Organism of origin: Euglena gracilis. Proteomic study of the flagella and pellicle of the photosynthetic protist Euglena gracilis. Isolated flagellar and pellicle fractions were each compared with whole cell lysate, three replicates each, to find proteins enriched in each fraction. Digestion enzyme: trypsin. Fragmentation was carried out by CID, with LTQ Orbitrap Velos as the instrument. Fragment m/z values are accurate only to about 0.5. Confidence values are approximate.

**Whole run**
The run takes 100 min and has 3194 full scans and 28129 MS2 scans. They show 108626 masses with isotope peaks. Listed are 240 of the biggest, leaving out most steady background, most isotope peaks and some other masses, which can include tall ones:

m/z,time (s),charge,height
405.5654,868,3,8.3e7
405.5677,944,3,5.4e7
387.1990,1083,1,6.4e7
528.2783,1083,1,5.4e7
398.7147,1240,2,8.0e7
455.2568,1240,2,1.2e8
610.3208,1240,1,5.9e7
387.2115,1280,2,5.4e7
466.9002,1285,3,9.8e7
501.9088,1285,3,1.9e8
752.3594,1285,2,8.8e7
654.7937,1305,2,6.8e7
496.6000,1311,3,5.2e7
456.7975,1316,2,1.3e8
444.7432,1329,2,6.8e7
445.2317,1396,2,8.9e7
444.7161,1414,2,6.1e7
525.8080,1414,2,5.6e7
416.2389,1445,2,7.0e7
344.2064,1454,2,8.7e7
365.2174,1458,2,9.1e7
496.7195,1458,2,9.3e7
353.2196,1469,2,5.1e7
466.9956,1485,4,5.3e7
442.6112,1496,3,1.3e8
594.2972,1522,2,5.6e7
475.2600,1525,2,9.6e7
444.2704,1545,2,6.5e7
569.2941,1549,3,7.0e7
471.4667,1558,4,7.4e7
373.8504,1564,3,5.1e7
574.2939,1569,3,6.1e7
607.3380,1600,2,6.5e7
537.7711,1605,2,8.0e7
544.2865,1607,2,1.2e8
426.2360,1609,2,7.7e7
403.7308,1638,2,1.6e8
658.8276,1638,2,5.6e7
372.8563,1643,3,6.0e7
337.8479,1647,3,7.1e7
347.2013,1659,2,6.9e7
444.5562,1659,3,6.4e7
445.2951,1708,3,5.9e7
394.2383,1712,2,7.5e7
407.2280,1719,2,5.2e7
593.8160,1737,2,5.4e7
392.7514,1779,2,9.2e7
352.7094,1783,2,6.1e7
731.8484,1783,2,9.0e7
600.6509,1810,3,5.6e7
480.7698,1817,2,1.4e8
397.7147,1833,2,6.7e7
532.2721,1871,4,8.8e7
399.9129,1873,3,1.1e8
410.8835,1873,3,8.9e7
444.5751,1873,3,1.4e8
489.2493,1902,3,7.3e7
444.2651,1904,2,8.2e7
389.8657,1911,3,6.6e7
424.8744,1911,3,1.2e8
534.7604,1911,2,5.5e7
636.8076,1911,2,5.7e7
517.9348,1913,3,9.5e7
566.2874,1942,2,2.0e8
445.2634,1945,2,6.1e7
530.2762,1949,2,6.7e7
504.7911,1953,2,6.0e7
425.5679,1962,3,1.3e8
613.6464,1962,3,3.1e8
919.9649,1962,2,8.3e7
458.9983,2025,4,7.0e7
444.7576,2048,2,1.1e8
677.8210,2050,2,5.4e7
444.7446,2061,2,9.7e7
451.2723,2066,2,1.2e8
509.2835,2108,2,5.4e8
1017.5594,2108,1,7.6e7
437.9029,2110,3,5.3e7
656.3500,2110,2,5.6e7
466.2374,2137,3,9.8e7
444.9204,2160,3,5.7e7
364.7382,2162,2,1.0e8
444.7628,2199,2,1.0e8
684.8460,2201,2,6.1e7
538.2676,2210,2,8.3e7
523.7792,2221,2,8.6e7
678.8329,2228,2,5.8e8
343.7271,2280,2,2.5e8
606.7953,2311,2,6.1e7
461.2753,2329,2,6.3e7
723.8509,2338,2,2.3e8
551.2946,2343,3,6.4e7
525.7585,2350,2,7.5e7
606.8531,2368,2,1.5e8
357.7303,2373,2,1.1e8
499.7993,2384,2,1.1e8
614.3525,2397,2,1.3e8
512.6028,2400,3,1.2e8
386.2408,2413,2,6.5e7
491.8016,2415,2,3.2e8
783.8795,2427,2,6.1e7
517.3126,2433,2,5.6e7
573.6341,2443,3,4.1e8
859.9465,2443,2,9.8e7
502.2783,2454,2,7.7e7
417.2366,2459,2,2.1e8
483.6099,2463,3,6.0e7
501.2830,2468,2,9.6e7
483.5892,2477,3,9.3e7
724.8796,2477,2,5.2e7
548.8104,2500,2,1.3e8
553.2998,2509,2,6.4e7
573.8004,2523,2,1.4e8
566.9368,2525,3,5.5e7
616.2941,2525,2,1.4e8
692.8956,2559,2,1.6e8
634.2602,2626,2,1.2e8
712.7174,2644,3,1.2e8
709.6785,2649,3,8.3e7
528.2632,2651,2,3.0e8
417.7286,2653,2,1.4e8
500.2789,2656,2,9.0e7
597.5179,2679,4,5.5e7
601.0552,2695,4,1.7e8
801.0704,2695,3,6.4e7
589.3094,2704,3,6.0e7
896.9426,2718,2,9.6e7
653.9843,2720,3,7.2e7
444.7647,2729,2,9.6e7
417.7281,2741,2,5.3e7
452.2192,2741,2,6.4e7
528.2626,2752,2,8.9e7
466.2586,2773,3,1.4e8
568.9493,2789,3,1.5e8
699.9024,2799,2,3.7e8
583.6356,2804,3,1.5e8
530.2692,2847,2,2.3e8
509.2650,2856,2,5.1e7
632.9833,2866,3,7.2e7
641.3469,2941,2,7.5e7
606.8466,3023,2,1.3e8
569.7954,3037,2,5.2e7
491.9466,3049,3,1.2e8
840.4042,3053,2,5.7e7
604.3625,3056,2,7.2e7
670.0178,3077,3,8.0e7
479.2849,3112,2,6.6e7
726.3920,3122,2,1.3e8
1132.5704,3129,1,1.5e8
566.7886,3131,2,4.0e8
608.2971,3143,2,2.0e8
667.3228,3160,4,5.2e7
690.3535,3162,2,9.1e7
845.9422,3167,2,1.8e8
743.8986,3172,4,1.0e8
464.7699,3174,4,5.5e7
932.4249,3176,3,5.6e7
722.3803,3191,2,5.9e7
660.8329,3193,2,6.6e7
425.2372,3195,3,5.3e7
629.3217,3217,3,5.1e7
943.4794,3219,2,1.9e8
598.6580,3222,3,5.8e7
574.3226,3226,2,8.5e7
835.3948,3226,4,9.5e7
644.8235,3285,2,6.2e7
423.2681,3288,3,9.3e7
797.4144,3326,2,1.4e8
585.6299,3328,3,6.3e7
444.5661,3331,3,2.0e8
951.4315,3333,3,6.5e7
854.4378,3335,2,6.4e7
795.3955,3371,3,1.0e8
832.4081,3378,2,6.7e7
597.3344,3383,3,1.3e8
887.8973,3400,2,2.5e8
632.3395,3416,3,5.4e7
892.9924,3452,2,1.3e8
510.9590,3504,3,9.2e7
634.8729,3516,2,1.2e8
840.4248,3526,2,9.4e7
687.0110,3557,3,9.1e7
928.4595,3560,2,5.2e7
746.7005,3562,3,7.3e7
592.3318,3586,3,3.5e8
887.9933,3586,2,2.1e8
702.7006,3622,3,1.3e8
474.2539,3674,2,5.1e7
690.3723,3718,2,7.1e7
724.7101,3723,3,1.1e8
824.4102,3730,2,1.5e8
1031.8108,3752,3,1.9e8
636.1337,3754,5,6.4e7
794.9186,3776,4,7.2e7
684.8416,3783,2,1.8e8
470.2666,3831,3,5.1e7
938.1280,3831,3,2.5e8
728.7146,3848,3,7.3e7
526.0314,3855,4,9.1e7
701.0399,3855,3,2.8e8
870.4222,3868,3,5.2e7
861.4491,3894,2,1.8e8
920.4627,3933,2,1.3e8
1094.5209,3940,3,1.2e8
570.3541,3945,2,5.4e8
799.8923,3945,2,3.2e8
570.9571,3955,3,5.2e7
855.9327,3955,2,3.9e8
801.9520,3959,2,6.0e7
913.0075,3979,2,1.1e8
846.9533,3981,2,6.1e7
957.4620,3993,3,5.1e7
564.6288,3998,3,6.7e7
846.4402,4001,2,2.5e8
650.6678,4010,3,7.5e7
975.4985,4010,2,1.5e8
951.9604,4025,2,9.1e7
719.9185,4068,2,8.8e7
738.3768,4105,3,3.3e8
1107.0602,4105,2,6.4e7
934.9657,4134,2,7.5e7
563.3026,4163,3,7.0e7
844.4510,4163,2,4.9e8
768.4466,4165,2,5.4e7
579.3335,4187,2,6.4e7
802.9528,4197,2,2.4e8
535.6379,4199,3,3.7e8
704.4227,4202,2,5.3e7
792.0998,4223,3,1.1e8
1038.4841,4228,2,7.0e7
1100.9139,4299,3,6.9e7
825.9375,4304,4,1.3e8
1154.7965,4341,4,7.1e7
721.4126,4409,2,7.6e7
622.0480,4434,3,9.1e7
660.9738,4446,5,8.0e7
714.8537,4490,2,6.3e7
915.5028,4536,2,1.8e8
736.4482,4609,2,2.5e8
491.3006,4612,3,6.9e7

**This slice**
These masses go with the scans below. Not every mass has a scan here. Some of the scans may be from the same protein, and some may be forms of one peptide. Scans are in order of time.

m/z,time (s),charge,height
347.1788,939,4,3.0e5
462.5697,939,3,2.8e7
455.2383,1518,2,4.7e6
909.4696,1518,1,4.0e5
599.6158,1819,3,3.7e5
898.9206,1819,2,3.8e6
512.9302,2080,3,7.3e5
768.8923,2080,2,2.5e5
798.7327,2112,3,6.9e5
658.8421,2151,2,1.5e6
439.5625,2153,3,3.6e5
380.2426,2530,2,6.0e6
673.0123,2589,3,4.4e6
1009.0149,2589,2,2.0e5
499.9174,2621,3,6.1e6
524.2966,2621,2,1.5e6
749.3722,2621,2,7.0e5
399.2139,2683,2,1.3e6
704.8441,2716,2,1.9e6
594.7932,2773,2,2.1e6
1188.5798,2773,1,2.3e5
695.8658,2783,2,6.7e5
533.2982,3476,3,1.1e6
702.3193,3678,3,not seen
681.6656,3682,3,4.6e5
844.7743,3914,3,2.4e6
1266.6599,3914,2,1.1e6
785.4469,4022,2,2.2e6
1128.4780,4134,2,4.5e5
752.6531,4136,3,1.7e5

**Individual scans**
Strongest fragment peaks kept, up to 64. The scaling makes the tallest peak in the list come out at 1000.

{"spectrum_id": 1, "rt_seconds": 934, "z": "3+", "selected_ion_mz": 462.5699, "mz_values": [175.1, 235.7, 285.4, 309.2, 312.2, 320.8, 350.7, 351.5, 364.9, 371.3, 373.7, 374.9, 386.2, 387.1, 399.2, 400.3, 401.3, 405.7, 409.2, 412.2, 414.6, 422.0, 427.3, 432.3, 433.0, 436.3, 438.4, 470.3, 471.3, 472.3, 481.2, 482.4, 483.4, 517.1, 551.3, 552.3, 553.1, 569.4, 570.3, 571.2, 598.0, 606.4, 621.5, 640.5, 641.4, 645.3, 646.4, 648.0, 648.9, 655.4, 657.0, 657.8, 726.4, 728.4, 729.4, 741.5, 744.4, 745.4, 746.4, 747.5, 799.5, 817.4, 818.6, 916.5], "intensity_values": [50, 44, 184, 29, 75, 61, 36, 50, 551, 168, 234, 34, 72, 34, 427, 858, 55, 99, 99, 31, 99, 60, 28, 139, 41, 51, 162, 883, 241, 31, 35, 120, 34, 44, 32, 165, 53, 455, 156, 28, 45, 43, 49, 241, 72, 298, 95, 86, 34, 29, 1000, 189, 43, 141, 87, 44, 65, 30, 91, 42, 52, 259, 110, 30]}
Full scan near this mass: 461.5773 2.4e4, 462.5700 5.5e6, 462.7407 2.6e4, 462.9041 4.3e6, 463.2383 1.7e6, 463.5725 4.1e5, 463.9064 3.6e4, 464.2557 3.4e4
Suggested sequence: RQRQD(cam)SSAQPR [90%]
Annotation:
400.3  y3
569.4  b4
645.3  y6
817.4  y7
471.3  y4
285.4  b4(2+)
371.3  b5(2+)
552.3  b4-NH3
570.3  b4 isotope
818.6  y7 isotope
405.7  b6-H2O(2+)
414.6  b6(2+)
409.2  y7(2+)
646.4  y6 isotope
401.3  y3 isotope
175.1  y1
741.5  b5
472.3  y4 isotope

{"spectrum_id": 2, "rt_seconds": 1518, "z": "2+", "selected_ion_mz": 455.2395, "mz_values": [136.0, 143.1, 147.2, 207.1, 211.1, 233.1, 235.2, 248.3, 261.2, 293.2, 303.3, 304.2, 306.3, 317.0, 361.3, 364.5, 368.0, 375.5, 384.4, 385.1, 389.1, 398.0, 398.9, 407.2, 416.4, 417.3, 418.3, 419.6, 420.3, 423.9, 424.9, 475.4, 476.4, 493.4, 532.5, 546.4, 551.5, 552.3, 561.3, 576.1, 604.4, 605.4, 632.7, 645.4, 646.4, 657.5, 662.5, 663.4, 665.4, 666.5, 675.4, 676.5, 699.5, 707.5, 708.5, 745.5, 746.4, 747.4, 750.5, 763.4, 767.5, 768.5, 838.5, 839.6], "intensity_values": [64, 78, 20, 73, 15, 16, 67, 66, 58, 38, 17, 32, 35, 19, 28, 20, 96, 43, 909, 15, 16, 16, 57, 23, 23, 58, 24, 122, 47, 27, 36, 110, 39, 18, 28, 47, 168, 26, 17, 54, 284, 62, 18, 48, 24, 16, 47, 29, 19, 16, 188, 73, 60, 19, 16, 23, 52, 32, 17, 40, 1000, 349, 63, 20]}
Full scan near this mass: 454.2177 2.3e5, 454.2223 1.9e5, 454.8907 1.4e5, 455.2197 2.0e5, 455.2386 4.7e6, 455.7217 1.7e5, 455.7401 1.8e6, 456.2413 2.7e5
Suggested sequence: AAYENLTK [99%]
Annotation:
767.5  y6
384.4  y6(2+)
768.5  y6 isotope
604.4  y5
419.6  y7(2+)
475.4  y4
143.1  b2
248.3  y2
838.5  y7
605.4  y5 isotope
417.3  b4-H2O
746.4  b7-NH3
645.4  b6-NH3
662.5  b6
763.4  b7
476.4  y4 isotope
306.3  b3
747.4  b7-NH3 isotope
361.3  y3
646.4  b6-NH3 isotope
745.5  b7-H2O
147.2  y1
839.6  y7 isotope

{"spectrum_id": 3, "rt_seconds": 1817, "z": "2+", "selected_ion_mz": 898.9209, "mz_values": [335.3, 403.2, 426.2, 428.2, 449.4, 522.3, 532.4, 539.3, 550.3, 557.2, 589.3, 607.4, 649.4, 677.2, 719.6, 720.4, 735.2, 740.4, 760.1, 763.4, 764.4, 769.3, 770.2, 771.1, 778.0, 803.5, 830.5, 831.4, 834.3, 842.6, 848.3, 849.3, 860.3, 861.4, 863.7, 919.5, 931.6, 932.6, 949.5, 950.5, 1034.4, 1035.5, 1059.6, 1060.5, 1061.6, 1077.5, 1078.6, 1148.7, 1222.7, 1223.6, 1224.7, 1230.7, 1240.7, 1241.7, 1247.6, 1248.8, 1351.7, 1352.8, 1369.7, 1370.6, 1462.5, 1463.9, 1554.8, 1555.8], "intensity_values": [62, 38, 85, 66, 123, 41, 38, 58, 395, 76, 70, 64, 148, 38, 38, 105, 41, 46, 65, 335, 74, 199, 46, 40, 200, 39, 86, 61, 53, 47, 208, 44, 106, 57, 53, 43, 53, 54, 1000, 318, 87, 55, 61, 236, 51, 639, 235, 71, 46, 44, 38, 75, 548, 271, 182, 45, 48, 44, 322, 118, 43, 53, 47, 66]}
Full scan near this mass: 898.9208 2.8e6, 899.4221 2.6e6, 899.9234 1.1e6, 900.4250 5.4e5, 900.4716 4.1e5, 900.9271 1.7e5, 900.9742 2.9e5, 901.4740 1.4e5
Suggested sequence: LEGQEYQADNVTNSTK [99%]
Annotation:
949.5  y9
1077.5  y10
1240.7  y11
550.3  y5
763.4  y7
1369.7  y12
950.5  y9 isotope
1241.7  y11 isotope
1060.5  y10-NH3
1078.6  y10 isotope
848.3  b7
778.0  y14(2+)
1247.6  b11
649.4  y6
449.4  y4
1370.6  y12 isotope
720.4  b6
1034.4  b9
830.5  b7-H2O
557.2  b5
1230.7  b11-NH3
764.4  y7 isotope
428.2  b4
335.3  y3
1059.6  y10-H2O
1035.5  b9 isotope
931.6  y9-H2O
1061.6  y10-NH3 isotope
1351.7  y12-H2O
842.6  y15(2+)
1554.8  y14
1222.7  y11-H2O
1248.8  b11 isotope
849.3  b7 isotope
1352.8  y12-H2O isotope
919.5  b8

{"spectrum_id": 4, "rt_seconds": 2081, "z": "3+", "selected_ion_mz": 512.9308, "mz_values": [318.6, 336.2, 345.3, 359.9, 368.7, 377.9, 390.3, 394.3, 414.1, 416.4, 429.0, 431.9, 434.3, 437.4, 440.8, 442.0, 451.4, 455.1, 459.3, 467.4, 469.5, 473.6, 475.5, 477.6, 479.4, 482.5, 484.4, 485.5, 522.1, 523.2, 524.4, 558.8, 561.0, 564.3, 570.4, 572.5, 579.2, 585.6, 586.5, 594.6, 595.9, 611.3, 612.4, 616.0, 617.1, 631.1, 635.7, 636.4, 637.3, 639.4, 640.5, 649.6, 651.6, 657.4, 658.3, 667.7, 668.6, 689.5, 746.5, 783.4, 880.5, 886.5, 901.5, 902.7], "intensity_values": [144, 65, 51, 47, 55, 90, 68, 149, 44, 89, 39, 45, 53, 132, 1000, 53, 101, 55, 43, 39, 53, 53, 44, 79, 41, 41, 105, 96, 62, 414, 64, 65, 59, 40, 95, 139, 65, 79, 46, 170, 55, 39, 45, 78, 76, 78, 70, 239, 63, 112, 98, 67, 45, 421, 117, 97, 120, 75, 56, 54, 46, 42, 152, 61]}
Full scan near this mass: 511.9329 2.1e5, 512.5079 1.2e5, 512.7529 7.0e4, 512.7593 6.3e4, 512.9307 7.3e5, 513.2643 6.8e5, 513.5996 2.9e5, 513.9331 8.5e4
Suggested sequence: KQLEASPFIESC(cam)K [99%]
Annotation:
440.8  y7(2+)
657.4  b6
523.2  y4
636.4  y5
901.5  b8
394.3  y3
318.6  y5(2+)
572.5  b10(2+)
658.3  b6 isotope
639.4  b6-H2O
484.4  y8(2+)
451.4  b8(2+)
570.4  b5
377.9  b7(2+)
524.4  y4 isotope
637.3  y5 isotope
902.7  b8 isotope
783.4  y6
880.5  y7

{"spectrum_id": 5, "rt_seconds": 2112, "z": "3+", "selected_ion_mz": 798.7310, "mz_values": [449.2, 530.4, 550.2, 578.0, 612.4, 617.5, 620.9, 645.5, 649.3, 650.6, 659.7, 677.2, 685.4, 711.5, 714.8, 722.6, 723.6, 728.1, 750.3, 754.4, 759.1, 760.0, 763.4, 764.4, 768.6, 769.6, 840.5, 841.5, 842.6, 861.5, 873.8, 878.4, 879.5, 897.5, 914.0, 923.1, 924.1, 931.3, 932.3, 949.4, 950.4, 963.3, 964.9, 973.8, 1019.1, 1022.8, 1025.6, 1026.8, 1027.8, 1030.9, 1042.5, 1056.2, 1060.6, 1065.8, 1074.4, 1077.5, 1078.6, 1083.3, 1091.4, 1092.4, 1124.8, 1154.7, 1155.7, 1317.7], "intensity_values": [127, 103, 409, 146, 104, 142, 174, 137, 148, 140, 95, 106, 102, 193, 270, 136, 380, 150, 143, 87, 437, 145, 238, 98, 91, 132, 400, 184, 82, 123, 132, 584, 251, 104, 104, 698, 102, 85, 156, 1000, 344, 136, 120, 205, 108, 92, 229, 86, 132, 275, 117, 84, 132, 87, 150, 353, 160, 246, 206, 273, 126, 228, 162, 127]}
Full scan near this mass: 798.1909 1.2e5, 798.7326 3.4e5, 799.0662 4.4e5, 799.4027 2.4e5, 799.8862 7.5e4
Compared with scan 3, this peptide measures about 597.34 Da heavier. Recurring here: that scan's y4, y5, y6, y7, y9 and y10. Moved by the same mass: scan 3's b4 to 1025.6 (b9 here), b6 to 1317.7 (b11 here).
Suggested sequence: VLQEKLEGQEYQADNVTNSTK [99%]
Annotation:
949.4  y9
923.1  b16(2+)
878.4  y8
759.1  b13(2+)
550.2  y5
840.5  b7
723.6  b12(2+)
1077.5  y10
950.4  y9 isotope
763.4  y7
1025.6  b9
1091.4  y19(2+)
973.8  b17(2+)
711.5  b6
841.5  b7 isotope
620.9  y11(2+)
1078.6  y10 isotope
649.3  y6
578.0  b10(2+)
963.3  y17(2+)
1027.8  y18(2+)
449.2  y4
1317.7  b11
1124.8  b20(2+)
897.5  b8
914.0  b16-H2O(2+)
685.4  y12(2+) or y18(3+)
764.4  y7 isotope
1026.8  b9 isotope

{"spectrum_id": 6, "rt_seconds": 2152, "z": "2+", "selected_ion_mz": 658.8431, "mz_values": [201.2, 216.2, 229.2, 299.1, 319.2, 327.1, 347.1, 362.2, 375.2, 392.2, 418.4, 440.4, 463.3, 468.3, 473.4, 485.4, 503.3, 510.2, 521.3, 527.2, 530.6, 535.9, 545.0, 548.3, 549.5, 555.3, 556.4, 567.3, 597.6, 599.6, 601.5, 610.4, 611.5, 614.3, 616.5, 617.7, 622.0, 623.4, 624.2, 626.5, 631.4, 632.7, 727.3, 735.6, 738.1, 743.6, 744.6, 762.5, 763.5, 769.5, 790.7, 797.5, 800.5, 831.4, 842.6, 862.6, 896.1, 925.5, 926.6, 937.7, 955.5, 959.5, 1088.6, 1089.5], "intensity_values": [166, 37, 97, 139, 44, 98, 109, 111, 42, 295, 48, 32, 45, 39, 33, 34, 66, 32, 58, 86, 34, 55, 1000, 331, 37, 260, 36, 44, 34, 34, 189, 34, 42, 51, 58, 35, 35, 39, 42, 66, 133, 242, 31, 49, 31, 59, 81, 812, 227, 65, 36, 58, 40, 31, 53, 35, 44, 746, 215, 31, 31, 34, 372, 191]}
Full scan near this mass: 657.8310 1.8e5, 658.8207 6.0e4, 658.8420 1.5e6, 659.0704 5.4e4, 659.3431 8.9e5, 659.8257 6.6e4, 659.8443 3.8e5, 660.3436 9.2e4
Suggested sequence: DIYYITGESKK [99%]
Annotation:
545.0  y9(2+)
762.5  y7
925.5  y8
1088.6  y9
548.3  y5
392.2  b3
555.3  b4
763.5  y7 isotope
926.6  y8 isotope
1089.5  y9 isotope
601.5  y10(2+)
201.2  a2
631.4  y6-H2O
362.2  y3
229.2  b2
527.2  a4
769.5  b6
463.3  y8(2+)
549.5  y5 isotope
556.4  b4 isotope
955.5  b8

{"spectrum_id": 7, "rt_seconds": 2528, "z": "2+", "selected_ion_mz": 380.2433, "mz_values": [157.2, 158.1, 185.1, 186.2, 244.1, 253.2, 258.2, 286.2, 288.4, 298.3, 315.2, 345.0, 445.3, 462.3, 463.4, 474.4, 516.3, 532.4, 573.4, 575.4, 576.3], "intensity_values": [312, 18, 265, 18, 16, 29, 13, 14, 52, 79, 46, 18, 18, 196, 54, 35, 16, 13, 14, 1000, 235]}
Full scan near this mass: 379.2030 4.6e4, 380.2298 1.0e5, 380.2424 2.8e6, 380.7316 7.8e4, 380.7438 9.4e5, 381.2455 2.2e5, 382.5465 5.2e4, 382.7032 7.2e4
Suggested sequence: AILFAPK [99%]
Annotation:
575.4  y5
157.2  a2
185.1  b2
576.3  y5 isotope
462.3  y4
298.3  b3
463.4  y4 isotope
288.4  y5(2+)
315.2  y3
244.1  y2
516.3  b5

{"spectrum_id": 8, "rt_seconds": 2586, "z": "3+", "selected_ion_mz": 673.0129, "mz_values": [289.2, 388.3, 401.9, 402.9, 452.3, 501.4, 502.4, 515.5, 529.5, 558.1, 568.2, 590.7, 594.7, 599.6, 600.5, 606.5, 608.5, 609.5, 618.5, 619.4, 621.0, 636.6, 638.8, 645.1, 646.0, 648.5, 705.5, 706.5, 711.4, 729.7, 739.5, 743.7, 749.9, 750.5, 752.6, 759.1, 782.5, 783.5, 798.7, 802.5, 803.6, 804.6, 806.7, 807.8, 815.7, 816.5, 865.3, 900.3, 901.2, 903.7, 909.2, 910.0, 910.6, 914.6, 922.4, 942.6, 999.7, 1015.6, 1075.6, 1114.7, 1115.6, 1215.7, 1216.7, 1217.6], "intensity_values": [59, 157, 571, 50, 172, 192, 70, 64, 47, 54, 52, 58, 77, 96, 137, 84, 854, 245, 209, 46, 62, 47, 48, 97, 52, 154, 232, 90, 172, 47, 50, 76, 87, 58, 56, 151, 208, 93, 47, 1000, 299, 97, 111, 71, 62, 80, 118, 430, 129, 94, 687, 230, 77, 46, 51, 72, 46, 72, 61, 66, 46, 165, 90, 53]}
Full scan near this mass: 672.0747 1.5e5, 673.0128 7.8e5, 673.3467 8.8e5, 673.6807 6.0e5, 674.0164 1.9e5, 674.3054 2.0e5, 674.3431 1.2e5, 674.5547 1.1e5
Suggested sequence: SIGKEPVAC(cam)GDTPGFIVNR [99%]
Annotation:
802.5  y7
608.5  b12(2+)
909.2  y17(2+)
401.9  y7(2+)
900.3  y17-H2O(2+)
803.6  y7 isotope
705.5  y6
618.5  y11(2+)
782.5  b8
501.4  y4
711.4  b7
452.3  y8(2+)
1215.7  b12
388.3  y3
648.5  y5
759.1  b15(2+)
865.3  b17(2+)
806.7  b16-H2O(2+)
645.1  y12-H2O(2+)
903.7  y8
783.5  b8 isotope
706.5  y6 isotope
1216.7  b12 isotope
749.9  b15-H2O(2+)
606.5  y17(3+)
816.5  y15(2+)
942.6  b9
502.4  y4 isotope
1114.7  b11
515.5  b5
815.7  b16(2+)
1075.6  y10
289.2  y2
558.1  b11(2+)
1115.6  b11 isotope

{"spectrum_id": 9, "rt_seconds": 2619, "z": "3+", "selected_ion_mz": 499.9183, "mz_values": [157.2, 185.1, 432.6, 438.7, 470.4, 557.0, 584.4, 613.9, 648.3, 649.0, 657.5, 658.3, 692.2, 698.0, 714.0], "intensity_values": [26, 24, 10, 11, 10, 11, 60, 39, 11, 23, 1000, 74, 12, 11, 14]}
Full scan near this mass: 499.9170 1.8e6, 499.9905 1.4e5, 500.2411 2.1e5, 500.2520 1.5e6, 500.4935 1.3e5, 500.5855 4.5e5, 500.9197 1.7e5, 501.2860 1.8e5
Suggested sequence: AISNDWEDHLAVK [90%]
Annotation:
657.5  y11(2+)
613.9  y10(2+)
157.2  a2
185.1  b2

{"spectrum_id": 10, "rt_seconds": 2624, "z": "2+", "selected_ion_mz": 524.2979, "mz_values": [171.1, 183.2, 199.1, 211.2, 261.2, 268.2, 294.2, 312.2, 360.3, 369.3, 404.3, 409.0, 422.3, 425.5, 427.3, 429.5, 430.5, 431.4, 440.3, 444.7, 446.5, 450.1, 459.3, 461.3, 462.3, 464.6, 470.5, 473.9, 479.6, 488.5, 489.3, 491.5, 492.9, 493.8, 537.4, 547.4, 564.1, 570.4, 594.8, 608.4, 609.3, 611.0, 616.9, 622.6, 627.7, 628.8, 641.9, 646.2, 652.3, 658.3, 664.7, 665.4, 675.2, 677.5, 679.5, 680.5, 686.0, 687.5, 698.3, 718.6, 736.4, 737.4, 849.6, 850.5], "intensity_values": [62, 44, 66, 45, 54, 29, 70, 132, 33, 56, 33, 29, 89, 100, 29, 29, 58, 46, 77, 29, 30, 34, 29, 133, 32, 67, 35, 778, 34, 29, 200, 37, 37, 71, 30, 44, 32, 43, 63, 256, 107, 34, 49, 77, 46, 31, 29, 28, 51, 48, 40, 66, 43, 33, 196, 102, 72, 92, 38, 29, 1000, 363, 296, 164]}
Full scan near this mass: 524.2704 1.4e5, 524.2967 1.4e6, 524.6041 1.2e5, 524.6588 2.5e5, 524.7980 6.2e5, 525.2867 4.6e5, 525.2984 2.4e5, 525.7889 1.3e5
Suggested sequence: TPIGAFGGSLK [99%]
Annotation:
736.4  y8
473.9  y10(2+)
737.4  y8 isotope
849.6  y9
608.4  y6
679.5  y7
850.5  y9 isotope
461.3  y5
312.2  b3
609.3  y6 isotope
680.5  y7 isotope
425.5  y9(2+)
422.3  b5-H2O
440.3  b5
294.2  b3-H2O
199.1  b2
171.1  a2
369.3  b4
404.3  y4
462.3  y5 isotope

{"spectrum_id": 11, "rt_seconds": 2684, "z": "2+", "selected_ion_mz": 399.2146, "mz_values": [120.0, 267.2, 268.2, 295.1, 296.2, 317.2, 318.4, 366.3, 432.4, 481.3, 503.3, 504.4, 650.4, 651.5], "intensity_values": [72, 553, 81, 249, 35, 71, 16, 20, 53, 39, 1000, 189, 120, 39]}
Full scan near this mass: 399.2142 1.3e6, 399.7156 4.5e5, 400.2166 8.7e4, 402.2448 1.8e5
Suggested sequence: FFADLGK [99%]
Annotation:
503.3  y5
267.2  a2
295.1  b2
504.4  y5 isotope
650.4  y6
317.2  y3
432.4  y4
481.3  b4
366.3  b3

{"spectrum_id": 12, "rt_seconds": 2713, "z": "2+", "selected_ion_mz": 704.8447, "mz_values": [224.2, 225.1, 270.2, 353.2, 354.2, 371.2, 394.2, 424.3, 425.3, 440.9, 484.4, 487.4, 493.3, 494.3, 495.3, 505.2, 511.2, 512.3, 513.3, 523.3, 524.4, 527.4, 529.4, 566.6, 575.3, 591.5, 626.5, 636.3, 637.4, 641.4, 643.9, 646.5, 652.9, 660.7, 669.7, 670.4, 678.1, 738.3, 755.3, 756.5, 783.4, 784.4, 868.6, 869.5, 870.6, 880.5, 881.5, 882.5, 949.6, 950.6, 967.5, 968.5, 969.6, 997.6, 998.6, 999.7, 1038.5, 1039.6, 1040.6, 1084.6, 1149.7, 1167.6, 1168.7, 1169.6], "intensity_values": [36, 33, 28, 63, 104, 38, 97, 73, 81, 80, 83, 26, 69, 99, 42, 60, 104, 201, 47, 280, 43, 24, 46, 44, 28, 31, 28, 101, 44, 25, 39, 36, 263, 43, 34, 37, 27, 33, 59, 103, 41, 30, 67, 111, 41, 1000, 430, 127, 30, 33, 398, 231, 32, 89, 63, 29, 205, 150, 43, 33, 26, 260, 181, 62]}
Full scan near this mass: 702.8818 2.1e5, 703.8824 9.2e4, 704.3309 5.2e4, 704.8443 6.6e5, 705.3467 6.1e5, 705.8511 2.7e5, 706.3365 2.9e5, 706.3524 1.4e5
Against scan 4, the neutral mass is about 128.10 Da lighter. Recurring here: that scan's y3, y4, y5, y6, y7, y7(2+) and y8(2+). Shifted by that mass: scan 4's b6 to 529.4 (b5 here).
Suggested sequence: QLEASPFIESC(cam)K [99%]
Annotation:
880.5  y7
881.5  y7 isotope
967.5  y8
523.3  y4
1167.6  y10
968.5  y8 isotope
1038.5  y9
512.3  b5-NH3
1168.7  y10 isotope
1039.6  y9 isotope
869.5  b8-NH3
354.2  b3-NH3
756.5  b7-NH3
636.3  y5
394.2  y3
997.6  b9-H2O
484.4  y8(2+)
425.3  b4-NH3
440.9  y7(2+)
424.3  b4-H2O
868.6  b8-H2O
353.2  b3-H2O
505.2  y4-H2O
755.3  b7-H2O
513.3  b5-NH3 isotope
529.4  b5
637.4  y5 isotope
524.4  y4 isotope
870.6  b8-NH3 isotope
783.4  y6
371.2  b3
224.2  b2-H2O
1084.6  b10-H2O
949.6  y8-H2O
626.5  b6
1149.7  y10-H2O

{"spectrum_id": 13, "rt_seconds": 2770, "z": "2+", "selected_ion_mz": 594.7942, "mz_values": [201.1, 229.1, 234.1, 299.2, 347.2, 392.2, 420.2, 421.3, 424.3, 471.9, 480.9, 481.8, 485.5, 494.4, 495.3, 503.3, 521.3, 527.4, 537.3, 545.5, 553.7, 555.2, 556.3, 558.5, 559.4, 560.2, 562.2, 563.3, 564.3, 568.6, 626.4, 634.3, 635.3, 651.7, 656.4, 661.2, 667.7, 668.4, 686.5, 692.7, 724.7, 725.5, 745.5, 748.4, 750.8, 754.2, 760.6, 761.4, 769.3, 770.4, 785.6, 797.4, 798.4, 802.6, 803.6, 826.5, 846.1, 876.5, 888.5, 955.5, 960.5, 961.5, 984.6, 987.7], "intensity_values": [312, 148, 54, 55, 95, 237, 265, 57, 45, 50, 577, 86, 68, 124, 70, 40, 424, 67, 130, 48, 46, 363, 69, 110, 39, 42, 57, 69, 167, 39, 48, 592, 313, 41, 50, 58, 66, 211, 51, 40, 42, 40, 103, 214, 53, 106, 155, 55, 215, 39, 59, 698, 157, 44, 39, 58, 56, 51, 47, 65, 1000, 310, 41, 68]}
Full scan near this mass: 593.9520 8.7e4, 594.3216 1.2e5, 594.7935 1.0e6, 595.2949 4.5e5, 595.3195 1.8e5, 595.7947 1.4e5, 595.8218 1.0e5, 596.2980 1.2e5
Against scan 6, the neutral mass is about 128.10 Da lighter. The peaks in common include that scan's b2, b3, b4, b6 and b8. Moved by the same mass: scan 6's y3 to 234.1 (y2 here), y5 to 420.2 (y4 here), y7 to 634.3 (y6 here), y8 to 797.4 (y7 here), y9 to 960.5 (y8 here).
Suggested sequence: DIYYITGESK [99%]
Annotation:
960.5  y8
797.4  y7
634.3  y6
480.9  y8(2+)
521.3  y5
555.2  b4
635.3  y6 isotope
201.1  a2
961.5  y8 isotope
420.2  y4
392.2  b3
769.3  b6
668.4  b5
798.4  y7 isotope
229.1  b2
537.3  b4-H2O or y9(2+)
556.3  b4 isotope
955.5  b8
826.5  b7
421.3  y4 isotope
234.1  y2
503.3  y5-H2O
770.4  b6 isotope

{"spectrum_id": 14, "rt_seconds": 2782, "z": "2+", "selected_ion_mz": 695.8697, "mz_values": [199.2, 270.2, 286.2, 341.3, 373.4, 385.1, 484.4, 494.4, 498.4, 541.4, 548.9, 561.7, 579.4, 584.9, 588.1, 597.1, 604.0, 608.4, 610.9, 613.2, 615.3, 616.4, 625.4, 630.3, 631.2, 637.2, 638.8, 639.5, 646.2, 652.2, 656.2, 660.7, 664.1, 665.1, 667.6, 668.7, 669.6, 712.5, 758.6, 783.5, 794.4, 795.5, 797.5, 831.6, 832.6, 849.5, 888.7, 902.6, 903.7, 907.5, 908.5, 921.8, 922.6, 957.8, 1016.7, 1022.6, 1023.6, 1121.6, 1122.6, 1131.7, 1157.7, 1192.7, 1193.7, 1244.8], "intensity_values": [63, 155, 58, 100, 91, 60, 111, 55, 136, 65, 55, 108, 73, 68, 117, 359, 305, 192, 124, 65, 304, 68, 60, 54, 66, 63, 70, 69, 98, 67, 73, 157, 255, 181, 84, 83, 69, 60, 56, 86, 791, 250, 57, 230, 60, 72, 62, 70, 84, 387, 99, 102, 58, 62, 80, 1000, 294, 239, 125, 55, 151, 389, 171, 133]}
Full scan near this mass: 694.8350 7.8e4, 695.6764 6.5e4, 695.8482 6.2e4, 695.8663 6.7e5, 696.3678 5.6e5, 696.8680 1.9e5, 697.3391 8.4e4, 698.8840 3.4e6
Suggested sequence: VVAVDIDANM(ox)LSK [99%]
Annotation:
1022.6  y9
794.4  y7
1192.7  y11
907.5  y8
597.1  y11(2+)
1023.6  y9 isotope
795.5  y7 isotope
1121.6  y10
608.4  y5
1193.7  y11 isotope
270.2  b3
1157.7  b11
1244.8  b12
1122.6  y10 isotope
588.1  y11-H2O(2+)
484.4  b5
341.3  a4
908.5  y8 isotope
783.5  b8
579.4  b6-H2O
199.2  b2
712.5  b7
494.4  y4

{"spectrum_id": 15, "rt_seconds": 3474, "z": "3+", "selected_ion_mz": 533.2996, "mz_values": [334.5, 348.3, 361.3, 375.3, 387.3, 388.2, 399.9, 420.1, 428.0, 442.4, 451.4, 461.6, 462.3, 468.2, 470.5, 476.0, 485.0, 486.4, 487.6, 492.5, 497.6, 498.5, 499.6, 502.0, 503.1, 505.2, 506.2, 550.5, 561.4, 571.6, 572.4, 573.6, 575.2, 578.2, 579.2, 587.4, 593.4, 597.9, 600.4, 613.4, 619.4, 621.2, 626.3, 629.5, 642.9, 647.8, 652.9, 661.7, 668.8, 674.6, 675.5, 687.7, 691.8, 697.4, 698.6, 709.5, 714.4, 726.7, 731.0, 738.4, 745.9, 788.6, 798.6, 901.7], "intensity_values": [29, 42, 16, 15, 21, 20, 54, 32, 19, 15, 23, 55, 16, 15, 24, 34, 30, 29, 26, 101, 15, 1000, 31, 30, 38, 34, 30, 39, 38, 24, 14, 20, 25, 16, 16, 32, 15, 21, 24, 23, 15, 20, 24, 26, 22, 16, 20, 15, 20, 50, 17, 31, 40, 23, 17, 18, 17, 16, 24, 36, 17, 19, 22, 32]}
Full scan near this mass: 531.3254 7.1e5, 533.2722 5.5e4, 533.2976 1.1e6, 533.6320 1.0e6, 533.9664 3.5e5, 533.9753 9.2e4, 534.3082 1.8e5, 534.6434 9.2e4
Suggested sequence: unknown

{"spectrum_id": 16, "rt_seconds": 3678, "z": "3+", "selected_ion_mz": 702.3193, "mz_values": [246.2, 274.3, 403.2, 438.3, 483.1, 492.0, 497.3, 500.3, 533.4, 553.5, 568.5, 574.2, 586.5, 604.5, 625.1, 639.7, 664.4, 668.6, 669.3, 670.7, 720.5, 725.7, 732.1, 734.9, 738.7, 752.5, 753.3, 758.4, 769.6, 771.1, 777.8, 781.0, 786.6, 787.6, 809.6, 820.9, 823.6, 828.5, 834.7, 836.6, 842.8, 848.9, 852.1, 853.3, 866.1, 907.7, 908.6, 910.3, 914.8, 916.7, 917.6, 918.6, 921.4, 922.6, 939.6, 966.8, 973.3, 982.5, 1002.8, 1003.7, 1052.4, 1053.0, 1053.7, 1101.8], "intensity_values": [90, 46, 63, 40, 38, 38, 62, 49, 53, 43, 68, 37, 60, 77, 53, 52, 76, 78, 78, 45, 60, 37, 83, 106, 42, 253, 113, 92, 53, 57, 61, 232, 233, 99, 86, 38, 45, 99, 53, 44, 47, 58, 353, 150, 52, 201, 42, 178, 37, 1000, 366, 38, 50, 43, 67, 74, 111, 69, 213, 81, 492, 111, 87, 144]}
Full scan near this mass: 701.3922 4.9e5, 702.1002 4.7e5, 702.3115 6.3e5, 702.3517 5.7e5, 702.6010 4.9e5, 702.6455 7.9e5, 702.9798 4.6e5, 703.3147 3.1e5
Suggested sequence: C(cam)LEMFEELAENADDYKK [90%]
Annotation:
916.7  y15(2+)
1052.4  b8
852.1  y14(2+)
786.6  y13(2+)
973.3  y16(2+)
246.2  a2
1053.7  y9
982.5  y8
403.2  b3
274.3  b2
438.3  y3

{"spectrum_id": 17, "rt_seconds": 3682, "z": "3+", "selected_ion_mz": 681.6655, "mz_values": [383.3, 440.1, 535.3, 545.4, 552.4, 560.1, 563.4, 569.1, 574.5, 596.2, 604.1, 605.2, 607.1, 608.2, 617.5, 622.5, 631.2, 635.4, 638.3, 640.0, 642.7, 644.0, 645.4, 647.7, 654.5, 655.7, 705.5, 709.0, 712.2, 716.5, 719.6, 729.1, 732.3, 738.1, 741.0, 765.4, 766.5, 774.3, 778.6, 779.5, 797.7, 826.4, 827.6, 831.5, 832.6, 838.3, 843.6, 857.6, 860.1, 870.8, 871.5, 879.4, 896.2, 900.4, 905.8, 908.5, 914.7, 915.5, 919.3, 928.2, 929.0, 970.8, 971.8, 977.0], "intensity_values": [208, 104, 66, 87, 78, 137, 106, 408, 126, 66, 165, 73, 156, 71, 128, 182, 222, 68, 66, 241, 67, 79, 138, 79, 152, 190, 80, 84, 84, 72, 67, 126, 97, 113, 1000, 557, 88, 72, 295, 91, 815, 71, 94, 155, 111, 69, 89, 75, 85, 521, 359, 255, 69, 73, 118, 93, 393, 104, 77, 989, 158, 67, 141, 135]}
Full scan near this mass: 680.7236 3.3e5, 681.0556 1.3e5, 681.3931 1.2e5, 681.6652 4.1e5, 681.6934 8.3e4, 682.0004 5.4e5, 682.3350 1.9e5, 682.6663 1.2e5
Suggested sequence: TSNFLGLHFFNPVQM(ox)M(ox)K [99%]
Annotation:
741.0  y12(2+)
928.2  y15(2+)
797.7  y13(2+)
765.4  y6
870.8  y14(2+)
569.1  y4
879.4  y7
640.0  b11(2+)
655.7  y10(2+)
971.8  y16(2+)
738.1  b13(2+)
563.4  b5
766.5  y6 isotope

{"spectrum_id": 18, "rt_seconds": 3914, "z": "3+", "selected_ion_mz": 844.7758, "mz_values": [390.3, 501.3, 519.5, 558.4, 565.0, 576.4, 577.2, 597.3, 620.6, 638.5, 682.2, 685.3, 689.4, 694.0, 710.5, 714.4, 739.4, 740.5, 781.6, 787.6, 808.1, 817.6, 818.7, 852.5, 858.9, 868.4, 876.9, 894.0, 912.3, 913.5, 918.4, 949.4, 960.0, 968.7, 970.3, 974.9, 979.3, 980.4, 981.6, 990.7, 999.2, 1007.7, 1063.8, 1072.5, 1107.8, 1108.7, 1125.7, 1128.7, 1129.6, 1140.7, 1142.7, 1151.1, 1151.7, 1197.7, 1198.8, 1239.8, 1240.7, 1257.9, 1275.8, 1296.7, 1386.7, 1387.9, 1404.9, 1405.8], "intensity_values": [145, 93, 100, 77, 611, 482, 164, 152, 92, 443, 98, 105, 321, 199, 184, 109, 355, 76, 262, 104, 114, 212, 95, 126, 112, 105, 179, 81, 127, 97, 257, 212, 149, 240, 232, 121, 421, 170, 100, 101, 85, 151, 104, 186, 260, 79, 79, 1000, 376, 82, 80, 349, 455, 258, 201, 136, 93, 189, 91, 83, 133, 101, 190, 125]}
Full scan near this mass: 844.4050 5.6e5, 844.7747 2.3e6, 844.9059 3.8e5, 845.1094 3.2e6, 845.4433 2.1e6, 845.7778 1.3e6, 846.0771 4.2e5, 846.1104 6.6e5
Suggested sequence: VAGANAILASNTSSFPITQLGEASGR [99%]
Annotation:
1128.7  y11
565.0  y11(2+)
576.4  y6
638.5  y12(2+)
979.3  b20(2+)
1129.6  y11 isotope
1151.1  b24(2+)
689.4  y7
781.6  b9
1107.8  b23(2+)
918.4  y9
968.7  y19(2+)
970.3  b20-H2O(2+)
817.6  y8
694.0  b15-H2O(2+)
1404.9  b15
1072.5  b22(2+)
710.5  b8
876.9  y17(2+)
577.2  y6 isotope
597.3  b7
1007.7  b21(2+)
390.3  y4
912.3  y18(2+)
1405.8  b15 isotope
808.1  b17(2+)
858.9  b18(2+)
868.4  b10
519.5  y5
682.2  y13(2+)
818.7  y8 isotope
501.3  y5-H2O
620.6  b14-H2O(2+)
1275.8  y12
558.4  y6-H2O

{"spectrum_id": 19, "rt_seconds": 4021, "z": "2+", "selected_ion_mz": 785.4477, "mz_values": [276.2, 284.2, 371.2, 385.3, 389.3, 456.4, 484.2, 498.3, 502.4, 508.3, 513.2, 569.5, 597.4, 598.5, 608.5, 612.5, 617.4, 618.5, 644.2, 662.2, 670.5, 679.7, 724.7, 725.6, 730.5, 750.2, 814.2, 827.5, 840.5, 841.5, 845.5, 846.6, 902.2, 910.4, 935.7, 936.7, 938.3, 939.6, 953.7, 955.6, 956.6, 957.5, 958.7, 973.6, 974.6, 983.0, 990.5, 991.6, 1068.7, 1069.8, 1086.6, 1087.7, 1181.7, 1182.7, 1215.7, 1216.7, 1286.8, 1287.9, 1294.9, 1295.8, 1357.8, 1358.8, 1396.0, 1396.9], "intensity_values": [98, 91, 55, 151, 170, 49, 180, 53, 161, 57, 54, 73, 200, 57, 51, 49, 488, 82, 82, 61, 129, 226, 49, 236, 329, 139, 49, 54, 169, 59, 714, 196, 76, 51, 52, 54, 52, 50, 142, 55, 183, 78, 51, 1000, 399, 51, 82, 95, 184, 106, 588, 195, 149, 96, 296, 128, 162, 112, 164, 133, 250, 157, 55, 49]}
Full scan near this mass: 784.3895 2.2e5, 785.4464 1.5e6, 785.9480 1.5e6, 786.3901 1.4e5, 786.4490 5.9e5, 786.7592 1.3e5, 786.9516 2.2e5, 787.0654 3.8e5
Suggested sequence: unknown

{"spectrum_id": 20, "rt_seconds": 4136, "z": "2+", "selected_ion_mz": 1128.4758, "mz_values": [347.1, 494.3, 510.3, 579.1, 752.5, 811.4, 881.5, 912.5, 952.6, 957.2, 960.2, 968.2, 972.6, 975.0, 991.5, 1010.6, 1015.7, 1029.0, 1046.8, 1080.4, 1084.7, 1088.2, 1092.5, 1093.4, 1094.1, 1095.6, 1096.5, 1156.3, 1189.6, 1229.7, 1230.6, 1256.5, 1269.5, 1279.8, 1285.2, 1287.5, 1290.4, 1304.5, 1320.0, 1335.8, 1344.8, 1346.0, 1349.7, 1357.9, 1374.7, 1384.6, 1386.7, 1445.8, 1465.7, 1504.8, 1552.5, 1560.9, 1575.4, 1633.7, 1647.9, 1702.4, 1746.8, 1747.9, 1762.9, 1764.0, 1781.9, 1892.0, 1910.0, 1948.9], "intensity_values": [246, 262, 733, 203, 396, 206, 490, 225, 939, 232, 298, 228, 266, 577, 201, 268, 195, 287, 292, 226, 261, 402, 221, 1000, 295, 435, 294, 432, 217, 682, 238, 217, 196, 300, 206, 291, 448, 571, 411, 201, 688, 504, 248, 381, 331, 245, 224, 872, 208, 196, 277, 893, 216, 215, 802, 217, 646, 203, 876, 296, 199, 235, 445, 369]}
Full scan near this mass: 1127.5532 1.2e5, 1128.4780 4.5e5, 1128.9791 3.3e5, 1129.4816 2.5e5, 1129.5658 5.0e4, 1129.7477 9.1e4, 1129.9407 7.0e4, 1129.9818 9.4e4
Suggested sequence: C(cam)FWDSDTDNYAEELYISK [99%]
Annotation:
952.6  y8
1560.9  y13
1762.9  y15
1445.8  y12
1647.9  y14
510.3  y4
1344.8  y11
1229.7  y10
1746.8  b14
975.0  y16(2+)
1304.5  b10
881.5  y7
752.5  y6
1948.9  y16
1764.0  y15 isotope
1287.5  b10-NH3
494.3  b3
1230.6  y10 isotope
912.5  b7
1633.7  b13
811.4  b6
1747.9  b14 isotope
1504.8  b12

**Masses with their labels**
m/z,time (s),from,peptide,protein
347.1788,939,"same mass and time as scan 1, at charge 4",RQRQD(cam)SSAQPR,DDX5-17E
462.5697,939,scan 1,RQRQD(cam)SSAQPR,DDX5-17E
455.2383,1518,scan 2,AAYENLTK,Heat shock protein 90 (Q6WGI5)
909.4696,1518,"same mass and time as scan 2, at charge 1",AAYENLTK,Heat shock protein 90 (Q6WGI5)
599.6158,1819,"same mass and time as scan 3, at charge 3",LEGQEYQADNVTNSTK,Putative Tctex-1 domain-containing protein 1 (A0A088MHF4)
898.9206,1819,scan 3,LEGQEYQADNVTNSTK,Putative Tctex-1 domain-containing protein 1 (A0A088MHF4)
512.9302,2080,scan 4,KQLEASPFIESC(cam)K,Heat shock protein 90 (Q6WGI5)
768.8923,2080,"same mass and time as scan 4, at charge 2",KQLEASPFIESC(cam)K,Heat shock protein 90 (Q6WGI5)
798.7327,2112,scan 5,VLQEKLEGQEYQADNVTNSTK,Putative Tctex-1 domain-containing protein 1 (A0A088MHF4)
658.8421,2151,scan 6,DIYYITGESKK,Heat shock protein 90 (Q6WGI5)
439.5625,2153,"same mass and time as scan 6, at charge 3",DIYYITGESKK,Heat shock protein 90 (Q6WGI5)
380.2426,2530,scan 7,AILFAPK,Heat shock protein 90 (Q6WGI5)
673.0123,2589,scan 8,SIGKEPVAC(cam)GDTPGFIVNR,3-hydroxyacyl-CoA dehydrogenase (Q84T13)
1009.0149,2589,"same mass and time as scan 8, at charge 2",SIGKEPVAC(cam)GDTPGFIVNR,3-hydroxyacyl-CoA dehydrogenase (Q84T13)
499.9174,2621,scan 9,AISNDWEDHLAVK,Heat shock protein 90 (Q6WGI5)
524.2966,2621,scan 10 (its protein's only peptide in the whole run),TPIGAFGGSLK,Putative 3-ketoacyl-CoA thiolase (A0A0F7R3L7) (rests on one peptide)
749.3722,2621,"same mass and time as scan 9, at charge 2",AISNDWEDHLAVK,Heat shock protein 90 (Q6WGI5)
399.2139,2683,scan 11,FFADLGK,3-hydroxyacyl-CoA dehydrogenase (Q84T13)
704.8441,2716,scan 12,QLEASPFIESC(cam)K,Heat shock protein 90 (Q6WGI5)
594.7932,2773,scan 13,DIYYITGESK,Heat shock protein 90 (Q6WGI5)
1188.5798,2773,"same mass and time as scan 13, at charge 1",DIYYITGESK,Heat shock protein 90 (Q6WGI5)
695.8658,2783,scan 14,VVAVDIDANM(ox)LSK,3-hydroxyacyl-CoA dehydrogenase (Q84T13)
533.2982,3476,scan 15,unlabelled,-
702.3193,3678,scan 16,C(cam)LEMFEELAENADDYKK,Heat shock protein 90 (Q6WGI5)
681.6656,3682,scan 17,TSNFLGLHFFNPVQM(ox)M(ox)K,3-hydroxyacyl-CoA dehydrogenase (Q84T13)
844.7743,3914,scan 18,VAGANAILASNTSSFPITQLGEASGR,3-hydroxyacyl-CoA dehydrogenase (Q84T13)
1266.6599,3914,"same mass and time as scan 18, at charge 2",VAGANAILASNTSSFPITQLGEASGR,3-hydroxyacyl-CoA dehydrogenase (Q84T13)
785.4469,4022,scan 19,unlabelled,-
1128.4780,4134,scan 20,C(cam)FWDSDTDNYAEELYISK,Putative Tctex-1 domain-containing protein 1 (A0A088MHF4)
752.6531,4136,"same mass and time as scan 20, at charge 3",C(cam)FWDSDTDNYAEELYISK,Putative Tctex-1 domain-containing protein 1 (A0A088MHF4)

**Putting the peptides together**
- Scans 2, 4, 6, 7, 9, 12, 13 and 16: 8 peptides of Heat shock protein 90 (Q6WGI5, Euglena gracilis). These scans cover residues 263-275, 287-293, 368-384, 438-460 and 514-521 of its 638 residues.
- Scans 3, 5 and 20: 3 peptides of Putative Tctex-1 domain-containing protein 1 (A0A088MHF4, Euglena gracilis). These scans cover residues 27-47 and 87-104 of its 118 residues.
- Scans 8, 11, 14, 17 and 18: 5 peptides of 3-hydroxyacyl-CoA dehydrogenase (Q84T13, Euglena gracilis). These scans cover residues 48-60, 127-176 and 200-218 of its 320 residues.